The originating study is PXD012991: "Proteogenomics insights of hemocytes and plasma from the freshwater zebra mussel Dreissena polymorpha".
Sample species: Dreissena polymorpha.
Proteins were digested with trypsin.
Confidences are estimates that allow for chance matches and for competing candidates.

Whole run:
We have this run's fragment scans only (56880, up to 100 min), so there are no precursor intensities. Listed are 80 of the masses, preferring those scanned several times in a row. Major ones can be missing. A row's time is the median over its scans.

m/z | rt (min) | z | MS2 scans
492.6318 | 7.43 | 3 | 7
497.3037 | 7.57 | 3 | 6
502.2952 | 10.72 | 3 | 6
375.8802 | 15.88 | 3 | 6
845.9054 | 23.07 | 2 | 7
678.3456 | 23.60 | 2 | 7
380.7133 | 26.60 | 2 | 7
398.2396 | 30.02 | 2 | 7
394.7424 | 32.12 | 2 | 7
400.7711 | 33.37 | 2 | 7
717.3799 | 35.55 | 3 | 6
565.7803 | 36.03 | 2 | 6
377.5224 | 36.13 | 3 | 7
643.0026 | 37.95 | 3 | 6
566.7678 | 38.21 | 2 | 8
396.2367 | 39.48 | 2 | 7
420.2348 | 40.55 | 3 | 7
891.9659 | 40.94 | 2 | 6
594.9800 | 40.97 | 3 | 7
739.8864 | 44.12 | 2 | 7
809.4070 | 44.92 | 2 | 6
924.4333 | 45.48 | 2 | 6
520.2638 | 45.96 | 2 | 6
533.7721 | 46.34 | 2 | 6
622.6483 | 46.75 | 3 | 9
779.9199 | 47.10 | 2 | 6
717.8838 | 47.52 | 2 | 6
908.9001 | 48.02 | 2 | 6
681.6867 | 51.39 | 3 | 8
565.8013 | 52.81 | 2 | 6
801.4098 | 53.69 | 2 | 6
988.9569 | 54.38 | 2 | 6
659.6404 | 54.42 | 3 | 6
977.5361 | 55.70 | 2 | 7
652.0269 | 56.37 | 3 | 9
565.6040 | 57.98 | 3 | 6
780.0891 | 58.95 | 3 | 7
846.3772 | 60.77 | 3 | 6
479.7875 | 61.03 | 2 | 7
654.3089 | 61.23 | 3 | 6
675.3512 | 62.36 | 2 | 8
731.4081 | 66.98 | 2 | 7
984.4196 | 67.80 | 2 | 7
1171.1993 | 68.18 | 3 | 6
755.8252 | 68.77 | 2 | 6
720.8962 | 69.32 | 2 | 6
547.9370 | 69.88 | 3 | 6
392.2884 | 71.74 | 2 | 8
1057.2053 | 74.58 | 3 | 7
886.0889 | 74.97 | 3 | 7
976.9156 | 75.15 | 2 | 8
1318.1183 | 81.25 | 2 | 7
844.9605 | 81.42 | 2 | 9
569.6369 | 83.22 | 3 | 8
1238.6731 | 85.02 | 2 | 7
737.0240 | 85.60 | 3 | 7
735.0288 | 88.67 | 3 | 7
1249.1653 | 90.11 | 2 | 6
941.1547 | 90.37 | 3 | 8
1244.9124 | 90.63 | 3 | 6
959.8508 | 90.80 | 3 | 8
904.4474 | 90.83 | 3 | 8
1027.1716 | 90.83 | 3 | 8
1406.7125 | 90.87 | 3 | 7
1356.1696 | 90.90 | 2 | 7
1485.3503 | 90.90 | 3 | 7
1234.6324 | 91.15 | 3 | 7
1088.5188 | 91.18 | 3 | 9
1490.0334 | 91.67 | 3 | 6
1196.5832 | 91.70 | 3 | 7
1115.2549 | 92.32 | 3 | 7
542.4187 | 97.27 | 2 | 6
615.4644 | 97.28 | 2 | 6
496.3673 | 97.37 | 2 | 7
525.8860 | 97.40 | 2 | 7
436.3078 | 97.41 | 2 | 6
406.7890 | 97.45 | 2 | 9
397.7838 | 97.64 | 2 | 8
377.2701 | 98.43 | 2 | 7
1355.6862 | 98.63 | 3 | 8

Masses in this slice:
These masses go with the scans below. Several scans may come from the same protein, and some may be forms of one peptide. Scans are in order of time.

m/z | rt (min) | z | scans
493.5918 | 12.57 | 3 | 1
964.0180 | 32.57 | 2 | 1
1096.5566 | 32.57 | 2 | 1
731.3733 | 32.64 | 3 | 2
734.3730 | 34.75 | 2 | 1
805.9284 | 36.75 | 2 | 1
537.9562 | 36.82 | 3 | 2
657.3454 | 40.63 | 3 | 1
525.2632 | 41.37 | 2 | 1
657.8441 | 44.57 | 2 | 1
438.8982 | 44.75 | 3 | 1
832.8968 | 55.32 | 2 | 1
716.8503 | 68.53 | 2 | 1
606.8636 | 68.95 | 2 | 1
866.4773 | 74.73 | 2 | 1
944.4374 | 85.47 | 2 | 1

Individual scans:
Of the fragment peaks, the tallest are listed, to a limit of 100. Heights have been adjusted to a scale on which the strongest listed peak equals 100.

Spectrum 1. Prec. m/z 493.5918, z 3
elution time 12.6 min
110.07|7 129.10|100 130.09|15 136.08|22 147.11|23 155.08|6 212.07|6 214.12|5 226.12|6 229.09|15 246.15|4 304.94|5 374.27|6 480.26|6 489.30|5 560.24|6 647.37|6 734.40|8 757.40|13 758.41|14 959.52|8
Suggested sequence: NNYKGPASGTDKVK, probability 0.99
Identified fragments: y1-18 = 129.10; y1-17 = 130.09; immonium Y = 136.08; y1 = 147.11; int GP = 155.08; b2-17 = 212.07; int GPA = 226.12; b2 = 229.09; y3 = 374.27; y10^2 = 480.26; y4 = 489.30; b5-17 = 560.24; y6 = 647.37; y7 = 734.40; y10 = 959.52

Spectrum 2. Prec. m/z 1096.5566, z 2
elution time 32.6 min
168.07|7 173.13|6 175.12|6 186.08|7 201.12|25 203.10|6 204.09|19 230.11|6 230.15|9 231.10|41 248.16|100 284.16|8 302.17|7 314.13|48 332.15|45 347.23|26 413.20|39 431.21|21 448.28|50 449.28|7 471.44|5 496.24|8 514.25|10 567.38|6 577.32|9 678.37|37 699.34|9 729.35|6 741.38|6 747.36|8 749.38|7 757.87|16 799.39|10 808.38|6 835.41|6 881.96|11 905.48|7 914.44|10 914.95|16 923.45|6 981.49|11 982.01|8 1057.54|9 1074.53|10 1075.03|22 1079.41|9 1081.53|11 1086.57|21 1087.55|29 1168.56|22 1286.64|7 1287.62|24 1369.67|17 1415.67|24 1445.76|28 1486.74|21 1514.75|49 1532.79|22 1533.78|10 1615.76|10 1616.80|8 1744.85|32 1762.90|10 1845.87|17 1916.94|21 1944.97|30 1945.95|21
Suggested sequence: TETVTQSPGRTEQVTETVTK, probability 0.99
Identified fragments: int TV-28 = 173.13; int TV = 201.12; a2 = 203.10; int TQ = 230.11; y2-18 = 230.15; b2 = 231.10; y2 = 248.16; int TVT-18 = 284.16; int TVT = 302.17; b3-18 = 314.13; b3 = 332.15; y3 = 347.23; b4-18 = 413.20; b4 = 431.21; y4 = 448.28; b5-18 = 514.25; y5 = 577.32; y6 = 678.37; b13-18^2 = 699.34; b7-18 = 729.35; b7 = 747.36; b14-17^2 = 749.38; b14^2 = 757.87; b15-18^2 = 799.39; b17-18^2 = 914.44; b17-17^2 = 914.95; b17^2 = 923.45; b10 = 1057.54; parent-18^2 = 1087.55; b12 = 1287.62; b13 = 1415.67; y13 = 1445.76; a14 = 1486.74; b14 = 1514.75; y14 = 1532.79; b16 = 1744.85; b17 = 1845.87; b18 = 1944.97

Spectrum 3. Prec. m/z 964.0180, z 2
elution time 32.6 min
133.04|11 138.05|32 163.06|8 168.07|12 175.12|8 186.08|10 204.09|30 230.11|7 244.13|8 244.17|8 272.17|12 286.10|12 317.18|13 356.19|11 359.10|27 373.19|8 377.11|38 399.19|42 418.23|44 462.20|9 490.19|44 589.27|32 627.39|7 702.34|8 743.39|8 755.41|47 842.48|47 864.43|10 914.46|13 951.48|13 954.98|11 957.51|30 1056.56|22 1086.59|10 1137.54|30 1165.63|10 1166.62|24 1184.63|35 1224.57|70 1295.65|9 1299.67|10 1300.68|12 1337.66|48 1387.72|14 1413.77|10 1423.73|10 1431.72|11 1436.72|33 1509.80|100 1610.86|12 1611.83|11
Suggested sequence: TSKTPLDQVDSGAVQKPR, probability 0.99
Identified fragments: y1 = 175.12; y2 = 272.17; b3 = 317.18; int GAVQ = 356.19; b4 = 418.23; y5 = 627.39; b7 = 743.39; y14^2 = 755.41; y8 = 842.48; y9 = 957.51; y10 = 1056.56; y11-18 = 1166.62; y11 = 1184.63; y12 = 1299.67; y12 M+1 = 1300.68; y14 = 1509.80; y15 = 1610.86

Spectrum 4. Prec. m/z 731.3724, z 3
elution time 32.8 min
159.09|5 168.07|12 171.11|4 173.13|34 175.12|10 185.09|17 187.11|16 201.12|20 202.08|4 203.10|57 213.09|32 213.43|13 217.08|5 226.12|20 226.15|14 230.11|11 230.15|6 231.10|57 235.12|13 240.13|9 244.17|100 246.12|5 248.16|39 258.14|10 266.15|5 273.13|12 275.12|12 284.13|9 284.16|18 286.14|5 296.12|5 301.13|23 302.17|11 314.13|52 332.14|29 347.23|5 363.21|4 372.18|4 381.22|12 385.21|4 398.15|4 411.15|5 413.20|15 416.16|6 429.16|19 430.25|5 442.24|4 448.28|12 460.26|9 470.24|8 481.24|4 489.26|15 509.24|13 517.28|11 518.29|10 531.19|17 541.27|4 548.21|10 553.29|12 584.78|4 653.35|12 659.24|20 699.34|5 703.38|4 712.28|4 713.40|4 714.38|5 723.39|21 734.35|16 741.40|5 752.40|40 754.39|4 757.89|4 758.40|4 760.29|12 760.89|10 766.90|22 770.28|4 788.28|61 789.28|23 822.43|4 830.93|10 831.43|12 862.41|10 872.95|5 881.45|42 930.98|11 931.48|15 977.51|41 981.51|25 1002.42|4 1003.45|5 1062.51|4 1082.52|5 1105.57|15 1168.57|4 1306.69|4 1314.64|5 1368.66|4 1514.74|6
The same neutral mass as scan 2, at another charge and at about the same time. Shared peaks include scan 2's b2, b3, b14, b14^2, y2, y3 and y4.
Suggested sequence: TETVTQSPGRTEQVTETVTK, probability 0.99
Identified fragments: a2 = 203.10; b2-18 = 213.09; y2-18 = 230.15; b2 = 231.10; y2 = 248.16; int TVT-18 = 284.16; int TVT = 302.17; b3-18 = 314.13; b3 = 332.14; y3 = 347.23; b4-18 = 413.20; y4 = 448.28; int PGRTE = 541.27; b13-18^2 = 699.34; y13-18^2 = 714.38; y13^2 = 723.39; b14^2 = 757.89; y14-17^2 = 758.40; y14^2 = 766.90; y15^2 = 830.93; y15^2 M+1 = 831.43; y16-17^2 = 872.95; y16^2 = 881.45; y17^2 = 930.98; y17^2 M+1 = 931.48; y18^2 = 981.51; b14 = 1514.74

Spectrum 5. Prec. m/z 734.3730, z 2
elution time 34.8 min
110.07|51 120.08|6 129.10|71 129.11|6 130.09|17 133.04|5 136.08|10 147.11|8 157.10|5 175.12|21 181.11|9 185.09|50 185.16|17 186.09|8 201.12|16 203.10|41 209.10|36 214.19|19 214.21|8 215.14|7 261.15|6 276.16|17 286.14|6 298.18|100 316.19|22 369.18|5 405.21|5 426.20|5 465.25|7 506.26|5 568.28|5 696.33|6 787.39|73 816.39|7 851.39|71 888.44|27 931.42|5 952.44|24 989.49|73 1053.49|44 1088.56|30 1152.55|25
Suggested sequence: TTIVTTPTM(+15.99)TETR, probability 0.99
Identified fragments: immonium R = 129.11; y1 = 175.12; b2-18 = 185.09; int VT = 201.12; b2 = 203.10; int TI = 215.14; y2 = 276.16; b3-18 = 298.18; b3 = 316.19; y3 = 405.21; y7^2 = 426.20; y4 = 506.26; y7-64 = 787.39; y7 = 851.39; y8-64 = 888.44; y8 = 952.44; y9-64 = 989.49; y9 = 1053.49; y10-64 = 1088.56; y10 = 1152.55

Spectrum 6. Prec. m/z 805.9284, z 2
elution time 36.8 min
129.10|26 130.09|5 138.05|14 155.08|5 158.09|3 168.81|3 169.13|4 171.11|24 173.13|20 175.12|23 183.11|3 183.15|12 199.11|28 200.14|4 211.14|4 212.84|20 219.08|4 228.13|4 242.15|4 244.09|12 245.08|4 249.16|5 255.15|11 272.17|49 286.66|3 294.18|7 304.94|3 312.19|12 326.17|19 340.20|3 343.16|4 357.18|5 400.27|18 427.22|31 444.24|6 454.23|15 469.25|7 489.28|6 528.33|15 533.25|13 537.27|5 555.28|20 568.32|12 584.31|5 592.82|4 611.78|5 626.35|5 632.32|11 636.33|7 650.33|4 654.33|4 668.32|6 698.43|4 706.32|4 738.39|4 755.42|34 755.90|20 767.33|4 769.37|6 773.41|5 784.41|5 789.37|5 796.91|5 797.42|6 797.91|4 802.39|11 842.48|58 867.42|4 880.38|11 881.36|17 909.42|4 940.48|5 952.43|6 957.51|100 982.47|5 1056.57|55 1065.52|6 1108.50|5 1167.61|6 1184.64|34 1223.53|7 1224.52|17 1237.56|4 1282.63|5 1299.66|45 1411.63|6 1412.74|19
Compared with scan 3, this peptide measures about 316.18 Da lighter. Recurring here: that scan's y1, y2, y8, y9, y10, y11 and y12. Shifted by that mass: that scan's b7 to 427.22 (b4 here).
Suggested sequence: TPLDQVDSGAVQKPR, probability 0.99
Identified fragments: y1-17 = 158.09; a2 = 171.11; y1 = 175.12; int PL-28 = 183.15; b2 = 199.11; int QV-28 = 200.14; int PL = 211.14; int QV = 228.13; int DQ = 244.09; y2-17 = 255.15; y2 = 272.17; b3-18 = 294.18; b3 = 312.19; int PLD = 326.17; int DQV = 343.16; int LDQ = 357.18; y3 = 400.27; b4 = 427.22; int PLDQ = 454.23; y4 = 528.33; b5-18 = 537.27; b5 = 555.28; y11-17^2 = 584.31; y11^2 = 592.82; b6-18 = 636.33; y12^2 = 650.33; int PLDQVD = 668.32; y6 = 698.43; b7 = 769.37; parent-18^2 = 796.91; parent-17^2 = 797.42; y8 = 842.48; y9-17 = 940.48; y9 = 957.51; y10 = 1056.57; b11-18 = 1065.52; y11-17 = 1167.61; y11 = 1184.64; y12-17 = 1282.63; y12 = 1299.66; y13 = 1412.74

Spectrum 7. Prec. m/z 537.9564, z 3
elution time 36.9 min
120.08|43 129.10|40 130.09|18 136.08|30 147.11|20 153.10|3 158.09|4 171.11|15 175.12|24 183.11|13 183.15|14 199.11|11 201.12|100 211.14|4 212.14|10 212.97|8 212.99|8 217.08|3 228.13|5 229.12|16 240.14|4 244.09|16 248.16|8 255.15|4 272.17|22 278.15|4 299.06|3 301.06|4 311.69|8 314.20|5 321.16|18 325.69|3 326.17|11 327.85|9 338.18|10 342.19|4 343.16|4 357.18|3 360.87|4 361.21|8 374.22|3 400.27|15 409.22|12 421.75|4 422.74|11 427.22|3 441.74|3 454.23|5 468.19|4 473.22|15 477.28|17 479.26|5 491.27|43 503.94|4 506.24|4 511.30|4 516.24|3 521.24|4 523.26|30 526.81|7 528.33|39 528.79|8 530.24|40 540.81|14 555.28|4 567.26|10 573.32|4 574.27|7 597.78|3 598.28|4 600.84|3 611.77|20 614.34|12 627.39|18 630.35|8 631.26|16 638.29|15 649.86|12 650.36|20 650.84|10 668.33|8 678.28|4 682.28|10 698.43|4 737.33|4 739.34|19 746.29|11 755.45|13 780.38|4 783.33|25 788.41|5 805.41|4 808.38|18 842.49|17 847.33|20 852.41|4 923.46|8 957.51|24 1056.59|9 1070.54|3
Suggested sequence: TPLDQVDSGAVQKPR via the M+1 peak, probability 0.99
Identified fragments: y1-17 = 158.09; a2 = 171.11; y1 = 175.12; b2 = 199.11; int GAV = 228.13; y2-17 = 255.15; y2 = 272.17; y5^2 = 314.20; int PLD = 326.17; int DQV = 343.16; int LDQ = 357.18; y3 = 400.27; y8^2 = 421.75; b4 = 427.22; int PLDQ = 454.23; y9^2 = 479.26; y14^3 = 503.94; y4-17 = 511.30; y4 = 528.33; y10^2 = 528.79; b5 = 555.28; y5 = 627.39; y6 = 698.43; y7 = 755.45; y8 = 842.49; y9 = 957.51; y10 = 1056.59

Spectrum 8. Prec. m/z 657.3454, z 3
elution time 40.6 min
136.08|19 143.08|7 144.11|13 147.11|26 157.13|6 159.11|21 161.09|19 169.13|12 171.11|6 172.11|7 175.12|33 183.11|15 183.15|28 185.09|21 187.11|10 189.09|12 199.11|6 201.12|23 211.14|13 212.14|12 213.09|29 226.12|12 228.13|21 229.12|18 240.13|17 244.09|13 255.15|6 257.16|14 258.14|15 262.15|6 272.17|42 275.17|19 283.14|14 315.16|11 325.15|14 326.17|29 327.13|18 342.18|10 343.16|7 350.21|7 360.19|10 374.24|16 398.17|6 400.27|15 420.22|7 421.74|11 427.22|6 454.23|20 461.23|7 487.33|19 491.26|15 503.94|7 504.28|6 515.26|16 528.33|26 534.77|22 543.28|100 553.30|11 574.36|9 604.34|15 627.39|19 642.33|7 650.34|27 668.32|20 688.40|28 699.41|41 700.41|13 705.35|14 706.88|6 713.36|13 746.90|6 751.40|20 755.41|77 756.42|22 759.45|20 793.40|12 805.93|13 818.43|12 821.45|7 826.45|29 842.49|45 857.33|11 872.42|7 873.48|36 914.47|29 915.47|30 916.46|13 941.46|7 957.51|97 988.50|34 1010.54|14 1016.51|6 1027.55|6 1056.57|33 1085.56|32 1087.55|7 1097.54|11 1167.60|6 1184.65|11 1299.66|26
Against scan 3, the neutral mass is about 42.99 Da heavier. Shared peaks include scan 3's y2, y5, y8, y9, y10, y11, y12 and y14^2. Moved by the same mass: scan 3's b4 to 461.23.
Suggested sequence: TSK(+43.01)TPLDQVDSGAVQKPR, probability 0.90
Identified fragments: a2 = 161.09; y1 = 175.12; b2 = 189.09; int GAV = 228.13; y2-17 = 255.15; y2 = 272.17; int PLD = 326.17; b3-18 = 342.18; b3-17 = 343.16; b3 = 360.19; y3 = 400.27; y8^2 = 421.74; int TPLD = 427.22; int PLDQ = 454.23; b4 = 461.23; y4 = 528.33; int PLDQV = 553.30; y5 = 627.39; y12^2 = 650.34; int PLDQVD = 668.32; y13^2 = 706.88; b14-17^2 = 713.36; y14-17^2 = 746.90; y14^2 = 755.41; y15^2 = 805.93; y8 = 842.49; b8 = 914.47; b8 M+1 = 915.47; y9 = 957.51; y10 = 1056.57; y11-17 = 1167.60; y11 = 1184.65; y12 = 1299.66

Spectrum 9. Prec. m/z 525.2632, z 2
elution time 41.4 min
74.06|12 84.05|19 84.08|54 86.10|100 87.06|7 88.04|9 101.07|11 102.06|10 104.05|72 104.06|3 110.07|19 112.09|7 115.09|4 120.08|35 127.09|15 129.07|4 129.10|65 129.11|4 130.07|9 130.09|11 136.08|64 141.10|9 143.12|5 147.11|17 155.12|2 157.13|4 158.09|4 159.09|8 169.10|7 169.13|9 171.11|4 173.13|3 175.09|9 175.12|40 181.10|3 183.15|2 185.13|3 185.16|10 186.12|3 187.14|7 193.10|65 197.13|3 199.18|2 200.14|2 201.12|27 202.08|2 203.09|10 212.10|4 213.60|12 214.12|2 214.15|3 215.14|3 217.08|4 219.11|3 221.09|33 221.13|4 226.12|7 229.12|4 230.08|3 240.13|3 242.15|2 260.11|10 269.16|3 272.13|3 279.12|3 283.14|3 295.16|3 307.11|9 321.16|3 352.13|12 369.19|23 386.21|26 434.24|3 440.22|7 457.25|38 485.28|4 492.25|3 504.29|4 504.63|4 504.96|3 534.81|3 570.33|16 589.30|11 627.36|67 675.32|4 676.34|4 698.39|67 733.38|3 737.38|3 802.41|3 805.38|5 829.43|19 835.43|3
Suggested sequence: GYMAGLAPNR, probability 0.99
Identified fragments: immonium L/I = 86.10; immonium N = 87.06; int AG-28 = 101.07; immonium M = 104.05; immonium R-17 = 112.09; int AG = 129.07; immonium R = 129.11; immonium Y = 136.08; int AP-28 = 141.10; int GL-28 = 143.12; int LA-28 = 157.13; y1-17 = 158.09; int AP = 169.10; int GL = 171.11; int MA-28 = 175.09; y1 = 175.12; int LA = 185.13; a2 = 193.10; int MA = 203.09; int PN = 212.10; b2 = 221.09; int AGL = 242.15; int MAG = 260.11; y2-17 = 272.13; int APN = 283.14; b3 = 352.13; y3-17 = 369.19; y3 = 386.21; y4-17 = 440.22; y4 = 457.25; y5 = 570.33; y6 = 627.36; y7 = 698.39; y8 = 829.43

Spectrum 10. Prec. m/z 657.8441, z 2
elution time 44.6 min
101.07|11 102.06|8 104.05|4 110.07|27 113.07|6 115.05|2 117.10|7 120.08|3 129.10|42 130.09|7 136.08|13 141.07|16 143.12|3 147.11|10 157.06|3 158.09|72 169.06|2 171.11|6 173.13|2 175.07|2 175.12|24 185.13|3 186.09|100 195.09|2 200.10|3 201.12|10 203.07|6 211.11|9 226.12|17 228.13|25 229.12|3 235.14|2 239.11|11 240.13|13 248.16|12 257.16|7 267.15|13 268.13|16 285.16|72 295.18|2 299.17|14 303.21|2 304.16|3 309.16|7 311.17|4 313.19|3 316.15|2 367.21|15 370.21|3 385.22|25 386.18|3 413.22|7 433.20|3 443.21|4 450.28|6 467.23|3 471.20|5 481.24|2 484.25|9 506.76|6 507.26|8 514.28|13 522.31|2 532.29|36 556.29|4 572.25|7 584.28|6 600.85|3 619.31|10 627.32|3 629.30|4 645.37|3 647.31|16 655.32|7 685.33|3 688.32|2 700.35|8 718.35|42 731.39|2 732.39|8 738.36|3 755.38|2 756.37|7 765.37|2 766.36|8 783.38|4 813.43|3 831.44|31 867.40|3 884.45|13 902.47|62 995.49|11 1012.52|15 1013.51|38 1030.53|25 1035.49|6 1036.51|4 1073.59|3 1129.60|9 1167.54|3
Suggested sequence: NAVQAIADFHTK, probability 0.99
Identified fragments: immonium Q = 101.07; immonium H = 110.07; immonium F = 120.08; y1-18 = 129.10; y1-17 = 130.09; int AV-28 = 143.12; y1 = 147.11; a2 = 158.09; b2-17 = 169.06; int AV = 171.11; int AI = 185.13; b2 = 186.09; int QA = 200.10; int VQ = 228.13; int HT = 239.11; y2 = 248.16; a3 = 257.16; b3-18 = 267.15; b3-17 = 268.13; b3 = 285.16; int AVQ = 299.17; int QAI = 313.19; y3-18 = 367.21; int AVQA = 370.21; y3 = 385.22; b4 = 413.22; b5-17 = 467.23; int ADFH = 471.20; b5 = 484.25; y9-18^2 = 506.76; y9-17^2 = 507.26; y4-18 = 514.28; y4 = 532.29; y10-18^2 = 556.29; y5-18 = 629.30; y5 = 647.31; y6-18 = 700.35; y6 = 718.35; y7-18 = 813.43; y7 = 831.44; y8-18 = 884.45; y8 = 902.47; y9-18 = 1012.52; y9-17 = 1013.51; y9 = 1030.53; y10 = 1129.60

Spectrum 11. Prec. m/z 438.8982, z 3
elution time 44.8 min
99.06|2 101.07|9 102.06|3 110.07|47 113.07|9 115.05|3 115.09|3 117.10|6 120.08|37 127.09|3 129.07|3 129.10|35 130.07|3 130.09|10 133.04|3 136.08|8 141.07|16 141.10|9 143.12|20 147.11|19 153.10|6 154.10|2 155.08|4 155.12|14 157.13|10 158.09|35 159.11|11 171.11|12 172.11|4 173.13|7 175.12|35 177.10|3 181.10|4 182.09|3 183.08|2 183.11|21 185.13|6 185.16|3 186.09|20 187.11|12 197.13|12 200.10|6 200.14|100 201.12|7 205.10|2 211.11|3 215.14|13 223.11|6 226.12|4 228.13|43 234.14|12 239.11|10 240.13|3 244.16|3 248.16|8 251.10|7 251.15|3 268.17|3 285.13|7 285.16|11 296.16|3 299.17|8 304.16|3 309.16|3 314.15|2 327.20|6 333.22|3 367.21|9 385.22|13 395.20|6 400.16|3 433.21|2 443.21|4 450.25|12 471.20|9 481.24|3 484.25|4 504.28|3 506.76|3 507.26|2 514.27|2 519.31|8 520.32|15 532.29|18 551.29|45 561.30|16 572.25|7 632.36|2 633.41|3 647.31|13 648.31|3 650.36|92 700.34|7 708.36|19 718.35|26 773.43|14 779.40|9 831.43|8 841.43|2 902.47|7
The same neutral mass as scan 10, at another charge and at about the same time. The peaks in common include scan 10's y1, y2, y3, y4, y5, y6, y7 and y8.
Suggested sequence: NAVQAIADFHTK, probability 0.99
Identified fragments: immonium Q = 101.07; immonium H = 110.07; immonium F = 120.08; y1-18 = 129.10; y1-17 = 130.09; y1 = 147.11; a2 = 158.09; b2 = 186.09; y2 = 248.16; b3 = 285.16; int AVQ = 299.17; y3-18 = 367.21; y3 = 385.22; b4-18 = 395.20; int DFH = 400.16; int ADFH = 471.20; b5 = 484.25; y9-18^2 = 506.76; y9-17^2 = 507.26; y4-18 = 514.27; y4 = 532.29; y5 = 647.31; b7-18 = 650.36; y6-18 = 700.34; y6 = 718.35; y7 = 831.43; y8 = 902.47

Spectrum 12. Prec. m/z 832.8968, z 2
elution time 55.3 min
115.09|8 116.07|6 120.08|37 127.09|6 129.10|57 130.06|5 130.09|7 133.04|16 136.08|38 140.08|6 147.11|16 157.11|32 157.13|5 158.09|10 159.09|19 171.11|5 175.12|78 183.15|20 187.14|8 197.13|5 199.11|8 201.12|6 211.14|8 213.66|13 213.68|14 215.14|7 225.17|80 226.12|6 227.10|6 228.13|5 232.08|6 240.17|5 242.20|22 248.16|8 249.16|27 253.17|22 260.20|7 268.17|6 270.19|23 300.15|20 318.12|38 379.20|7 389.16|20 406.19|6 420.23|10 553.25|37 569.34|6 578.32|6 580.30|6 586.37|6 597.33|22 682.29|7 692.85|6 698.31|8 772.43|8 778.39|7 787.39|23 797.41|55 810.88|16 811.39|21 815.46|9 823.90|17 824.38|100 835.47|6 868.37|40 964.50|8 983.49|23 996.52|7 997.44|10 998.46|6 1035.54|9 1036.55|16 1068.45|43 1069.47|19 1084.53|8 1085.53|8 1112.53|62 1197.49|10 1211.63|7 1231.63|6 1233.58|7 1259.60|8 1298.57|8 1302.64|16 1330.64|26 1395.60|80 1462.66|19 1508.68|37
Suggested sequence: RLPTEAEWEFAC(+57.02)R, probability 0.99
Identified fragments: immonium F = 120.08; immonium C(cam) = 133.04; y1-18 = 157.11; y1-17 = 158.09; immonium W = 159.09; int PT-28 = 171.11; y1 = 175.12; int LP-28 = 183.15; int PT = 199.11; int LP = 211.14; int AC(+57.02) = 232.08; a2 = 242.20; b2-17 = 253.17; b2 = 270.19; y2-17 = 318.12; y3-17 = 389.16; y3 = 406.19; y4 = 553.25; a5 = 569.34; b5-17 = 580.30; b5 = 597.33; y5 = 682.29; y11^2 = 698.31; b7 = 797.41; parent-18^2 = 823.90; parent-17^2 = 824.38; y6 = 868.37; b8 = 983.49; y7 = 997.44; y8 = 1068.45; a9 = 1084.53; a9 M+1 = 1085.53; b9 = 1112.53; y9 = 1197.49; b10 = 1259.60; y10 = 1298.57; a11 = 1302.64; b11 = 1330.64; y11 = 1395.60; y12 = 1508.68

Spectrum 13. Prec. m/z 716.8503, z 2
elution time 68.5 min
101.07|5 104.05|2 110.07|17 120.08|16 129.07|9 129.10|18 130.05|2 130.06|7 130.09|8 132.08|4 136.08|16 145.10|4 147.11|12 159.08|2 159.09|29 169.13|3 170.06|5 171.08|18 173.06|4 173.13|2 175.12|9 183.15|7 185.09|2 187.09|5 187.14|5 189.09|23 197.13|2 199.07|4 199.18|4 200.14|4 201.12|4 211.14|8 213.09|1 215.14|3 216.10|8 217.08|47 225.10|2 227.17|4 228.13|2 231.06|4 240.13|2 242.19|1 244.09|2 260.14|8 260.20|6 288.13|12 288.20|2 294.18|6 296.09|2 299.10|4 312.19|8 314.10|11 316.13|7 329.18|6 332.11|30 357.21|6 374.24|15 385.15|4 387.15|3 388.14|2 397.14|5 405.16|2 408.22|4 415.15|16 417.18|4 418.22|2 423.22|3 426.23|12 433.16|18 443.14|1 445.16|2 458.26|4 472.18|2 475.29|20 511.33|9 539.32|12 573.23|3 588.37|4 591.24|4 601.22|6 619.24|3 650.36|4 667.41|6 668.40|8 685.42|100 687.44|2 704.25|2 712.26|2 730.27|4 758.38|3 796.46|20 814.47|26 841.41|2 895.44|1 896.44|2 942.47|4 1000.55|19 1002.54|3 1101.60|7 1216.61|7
Suggested sequence: TDDTWEPLTNLK, probability 0.99
Identified fragments: y1-18 = 129.10; y1-17 = 130.09; y1 = 147.11; immonium W = 159.09; int PL-28 = 183.15; int LT-28 = 187.14; a2 = 189.09; int LT-18 = 197.13; b2-18 = 199.07; int NL-28 = 200.14; int PL = 211.14; int LT = 215.14; int TN = 216.10; b2 = 217.08; int NL = 228.13; int DD = 231.06; y2-18 = 242.19; int TW-28 = 260.14; y2 = 260.20; int TW = 288.13; int PLT-18 = 294.18; int PLT = 312.19; b3-18 = 314.10; int WE = 316.13; int LTN = 329.18; b3 = 332.11; y3-17 = 357.21; y3 = 374.24; a4 = 405.16; b4-18 = 415.15; int TWE = 417.18; int PLTN = 426.23; b4 = 433.16; y4-17 = 458.26; y4 = 475.29; int PLTNL = 539.32; y5 = 588.37; a5 = 591.24; b5-18 = 601.22; b5 = 619.24; y6-18 = 667.41; y6-17 = 668.40; y6 = 685.42; b6-18 = 730.27; y7-18 = 796.46; y7 = 814.47; y8 = 1000.55; y9 = 1101.60; y10 = 1216.61

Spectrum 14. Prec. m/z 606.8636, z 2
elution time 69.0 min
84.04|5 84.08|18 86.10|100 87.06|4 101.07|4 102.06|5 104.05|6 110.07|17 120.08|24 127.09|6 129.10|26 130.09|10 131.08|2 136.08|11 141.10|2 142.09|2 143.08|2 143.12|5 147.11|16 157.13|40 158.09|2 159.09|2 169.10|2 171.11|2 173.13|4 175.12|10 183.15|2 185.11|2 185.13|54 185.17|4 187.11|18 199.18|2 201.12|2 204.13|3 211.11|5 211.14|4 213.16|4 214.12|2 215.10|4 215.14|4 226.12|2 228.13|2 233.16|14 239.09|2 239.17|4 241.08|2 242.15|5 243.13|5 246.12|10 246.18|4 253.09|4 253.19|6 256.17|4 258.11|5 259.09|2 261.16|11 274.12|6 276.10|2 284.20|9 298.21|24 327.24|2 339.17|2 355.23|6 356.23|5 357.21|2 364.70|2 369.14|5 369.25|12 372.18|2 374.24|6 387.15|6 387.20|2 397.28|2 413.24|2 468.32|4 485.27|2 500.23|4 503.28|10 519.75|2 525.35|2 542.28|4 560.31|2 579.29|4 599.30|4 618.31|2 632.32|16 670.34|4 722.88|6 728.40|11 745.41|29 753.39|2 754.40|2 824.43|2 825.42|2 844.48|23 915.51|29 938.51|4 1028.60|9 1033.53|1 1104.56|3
Suggested sequence: ALIAVIEEQVK, probability 0.99
Identified fragments: immonium E-18 = 84.04; immonium K-17 = 84.08; immonium L/I = 86.10; immonium Q = 101.07; immonium E = 102.06; y1-18 = 129.10; y1-17 = 130.09; int AV-28 = 143.12; y1 = 147.11; a2 = 157.13; int AV = 171.11; b2 = 185.13; int VI-28 = 185.17; int VI = 213.16; int IE-28 = 215.14; int QV = 228.13; int EE-18 = 241.08; int IE = 243.13; y2 = 246.18; int EQ = 258.11; int EE = 259.09; int IAV = 284.20; b3 = 298.21; y3-18 = 356.23; y3-17 = 357.21; y6-17^2 = 364.70; int EEQ-18 = 369.14; b4 = 369.25; int IEE = 372.18; y3 = 374.24; int EEQ = 387.15; int LIAV = 397.28; int AVIE = 413.24; b5 = 468.32; y4-18 = 485.27; int IEEQ = 500.23; y4 = 503.28; y5 = 632.32; y6 = 745.41; y7 = 844.48; y8 = 915.51; y9 = 1028.60

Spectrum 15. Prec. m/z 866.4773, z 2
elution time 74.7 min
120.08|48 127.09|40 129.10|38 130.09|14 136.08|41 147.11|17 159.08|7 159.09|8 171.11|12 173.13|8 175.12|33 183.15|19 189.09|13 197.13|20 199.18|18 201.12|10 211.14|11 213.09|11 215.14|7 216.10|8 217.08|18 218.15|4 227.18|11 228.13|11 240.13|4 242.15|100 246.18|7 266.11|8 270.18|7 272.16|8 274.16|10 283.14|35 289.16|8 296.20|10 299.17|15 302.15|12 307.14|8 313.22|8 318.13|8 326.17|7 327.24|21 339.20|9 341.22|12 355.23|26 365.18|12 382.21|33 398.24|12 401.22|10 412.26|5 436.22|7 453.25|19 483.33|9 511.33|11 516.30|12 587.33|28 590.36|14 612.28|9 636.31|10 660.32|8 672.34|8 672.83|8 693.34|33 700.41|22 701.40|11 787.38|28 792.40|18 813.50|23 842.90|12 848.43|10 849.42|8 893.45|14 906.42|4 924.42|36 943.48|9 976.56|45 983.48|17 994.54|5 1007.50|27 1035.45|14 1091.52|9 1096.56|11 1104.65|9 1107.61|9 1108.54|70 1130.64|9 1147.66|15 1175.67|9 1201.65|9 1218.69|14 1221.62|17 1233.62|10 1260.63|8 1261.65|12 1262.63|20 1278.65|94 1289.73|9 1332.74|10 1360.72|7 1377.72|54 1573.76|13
Suggested sequence: GALIVGITNTVGSTIC(+57.02)R, probability 0.99
Identified fragments: y1 = 175.12; b3 = 242.15; int IVG = 270.18; int GIT = 272.16; y2-17 = 318.13; a4 = 327.24; b4 = 355.23; a6 = 483.33; b6 = 511.33; y5 = 636.31; y6 = 693.34; y7 = 792.40; y8 = 893.45; y9 = 1007.50; y10-17 = 1091.52; y10 = 1108.54; y11 = 1221.62; y12-18 = 1260.63; y12 = 1278.65; y13 = 1377.72

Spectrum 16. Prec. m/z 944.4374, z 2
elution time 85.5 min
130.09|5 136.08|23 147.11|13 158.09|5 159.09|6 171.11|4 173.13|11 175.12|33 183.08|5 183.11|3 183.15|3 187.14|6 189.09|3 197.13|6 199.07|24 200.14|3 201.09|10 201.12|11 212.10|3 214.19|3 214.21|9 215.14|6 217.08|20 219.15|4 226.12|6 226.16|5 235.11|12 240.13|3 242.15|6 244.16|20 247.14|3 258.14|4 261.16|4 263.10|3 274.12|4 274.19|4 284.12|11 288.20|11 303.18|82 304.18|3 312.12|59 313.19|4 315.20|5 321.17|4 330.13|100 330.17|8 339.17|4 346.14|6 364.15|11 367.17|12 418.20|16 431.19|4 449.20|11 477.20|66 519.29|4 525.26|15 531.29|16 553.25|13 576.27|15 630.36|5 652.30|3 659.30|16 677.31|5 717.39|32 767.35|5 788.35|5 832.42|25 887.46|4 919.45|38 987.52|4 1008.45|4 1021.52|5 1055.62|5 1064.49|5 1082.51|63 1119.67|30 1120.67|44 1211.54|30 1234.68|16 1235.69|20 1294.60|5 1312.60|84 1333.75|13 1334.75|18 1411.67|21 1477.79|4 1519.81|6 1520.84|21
Suggested sequence: (+42.01)-ASEFVTEYSDSVLDGAR, probability 0.99
Identified fragments: immonium Y = 136.08; y1-17 = 158.09; int VT-28 = 173.13; y1 = 175.12; b2-18 = 183.08; int VT-18 = 183.11; int SE-28 = 189.09; int SE-18 = 199.07; b2 = 201.09; int VT = 201.12; int SE = 217.08; int FV-28 = 219.15; int FV = 247.14; y3 = 303.18; b3-18 = 312.12; b3 = 330.13; int SEF-18 = 346.14; int SEF = 364.15; y4 = 418.20; a4 = 449.20; b4 = 477.20; y5 = 531.29; b5 = 576.27; y6 = 630.36; b6-18 = 659.30; b6 = 677.31; y7 = 717.39; b7-18 = 788.35; y8 = 832.42; y9 = 919.45; y10-18 = 1064.49; y10 = 1082.51; y12-18 = 1294.60; y12 = 1312.60; y13 = 1411.67

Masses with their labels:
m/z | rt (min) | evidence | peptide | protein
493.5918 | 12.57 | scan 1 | NNYKGPASGTDKVK | Sulfatase-modifying factor enzyme-like domain-containing protein (A0A9D4JQ40)
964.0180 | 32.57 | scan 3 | TSKTPLDQVDSGAVQKPR | Chromo domain-containing protein (A0A9D4IIA1)
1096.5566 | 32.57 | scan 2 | TETVTQSPGRTEQVTETVTK | Chromo domain-containing protein (A0A9D4IIA1)
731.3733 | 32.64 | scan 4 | TETVTQSPGRTEQVTETVTK | Chromo domain-containing protein (A0A9D4IIA1)
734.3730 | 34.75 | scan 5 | TTIVTTPTM(+15.99)TETR | Chromo domain-containing protein (A0A9D4IIA1)
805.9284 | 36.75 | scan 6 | TPLDQVDSGAVQKPR | Chromo domain-containing protein (A0A9D4IIA1)
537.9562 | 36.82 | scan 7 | TPLDQVDSGAVQKPR via the M+1 peak | Chromo domain-containing protein (A0A9D4IIA1)
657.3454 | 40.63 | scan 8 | TSK(+43.01)TPLDQVDSGAVQKPR | Chromo domain-containing protein (A0A9D4IIA1)
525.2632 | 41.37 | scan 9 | GYMAGLAPNR | glutamine--fructose-6-phosphate transaminase (isomerizing) (A0A9D4RHL1)
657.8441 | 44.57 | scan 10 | NAVQAIADFHTK | Chromo domain-containing protein (A0A9D4IIA1)
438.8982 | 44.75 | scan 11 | NAVQAIADFHTK | Chromo domain-containing protein (A0A9D4IIA1)
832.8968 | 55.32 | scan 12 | RLPTEAEWEFAC(+57.02)R | Sulfatase-modifying factor enzyme-like domain-containing protein (A0A9D4JQ40)
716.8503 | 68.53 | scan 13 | TDDTWEPLTNLK | Chromo domain-containing protein (A0A9D4IIA1)
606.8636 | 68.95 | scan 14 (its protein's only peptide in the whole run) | ALIAVIEEQVK | Fibrinogen C-terminal domain-containing protein (A0A9D4EDV8) (rests on one peptide)
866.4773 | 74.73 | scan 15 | GALIVGITNTVGSTIC(+57.02)R | glutamine--fructose-6-phosphate transaminase (isomerizing) (A0A9D4RHL1)
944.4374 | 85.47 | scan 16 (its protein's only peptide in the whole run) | (+42.01)-ASEFVTEYSDSVLDGAR | B box-type domain-containing protein (A0A9D3Y434) (rests on one peptide)

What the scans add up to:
- Scans 1 and 12: 2 peptides of Sulfatase-modifying factor enzyme-like domain-containing protein (DPMN_121996, A0A9D4JQ40). These scans cover residues 225-237 and 318-331 of its 379 residues.
- Scans 2, 3, 4, 5, 6, 7, 8, 10, 11 and 13: 6 peptides of Chromo domain-containing protein (DPMN_174104, A0A9D4IIA1). These scans cover residues 49-72, 119-151 and 173-190 of its 267 residues.
- Scans 9 and 15: 2 peptides of glutamine--fructose-6-phosphate transaminase (isomerizing) (DPMN_029945, A0A9D4RHL1). These scans cover residues 200-209 and 423-439 of its 663 residues.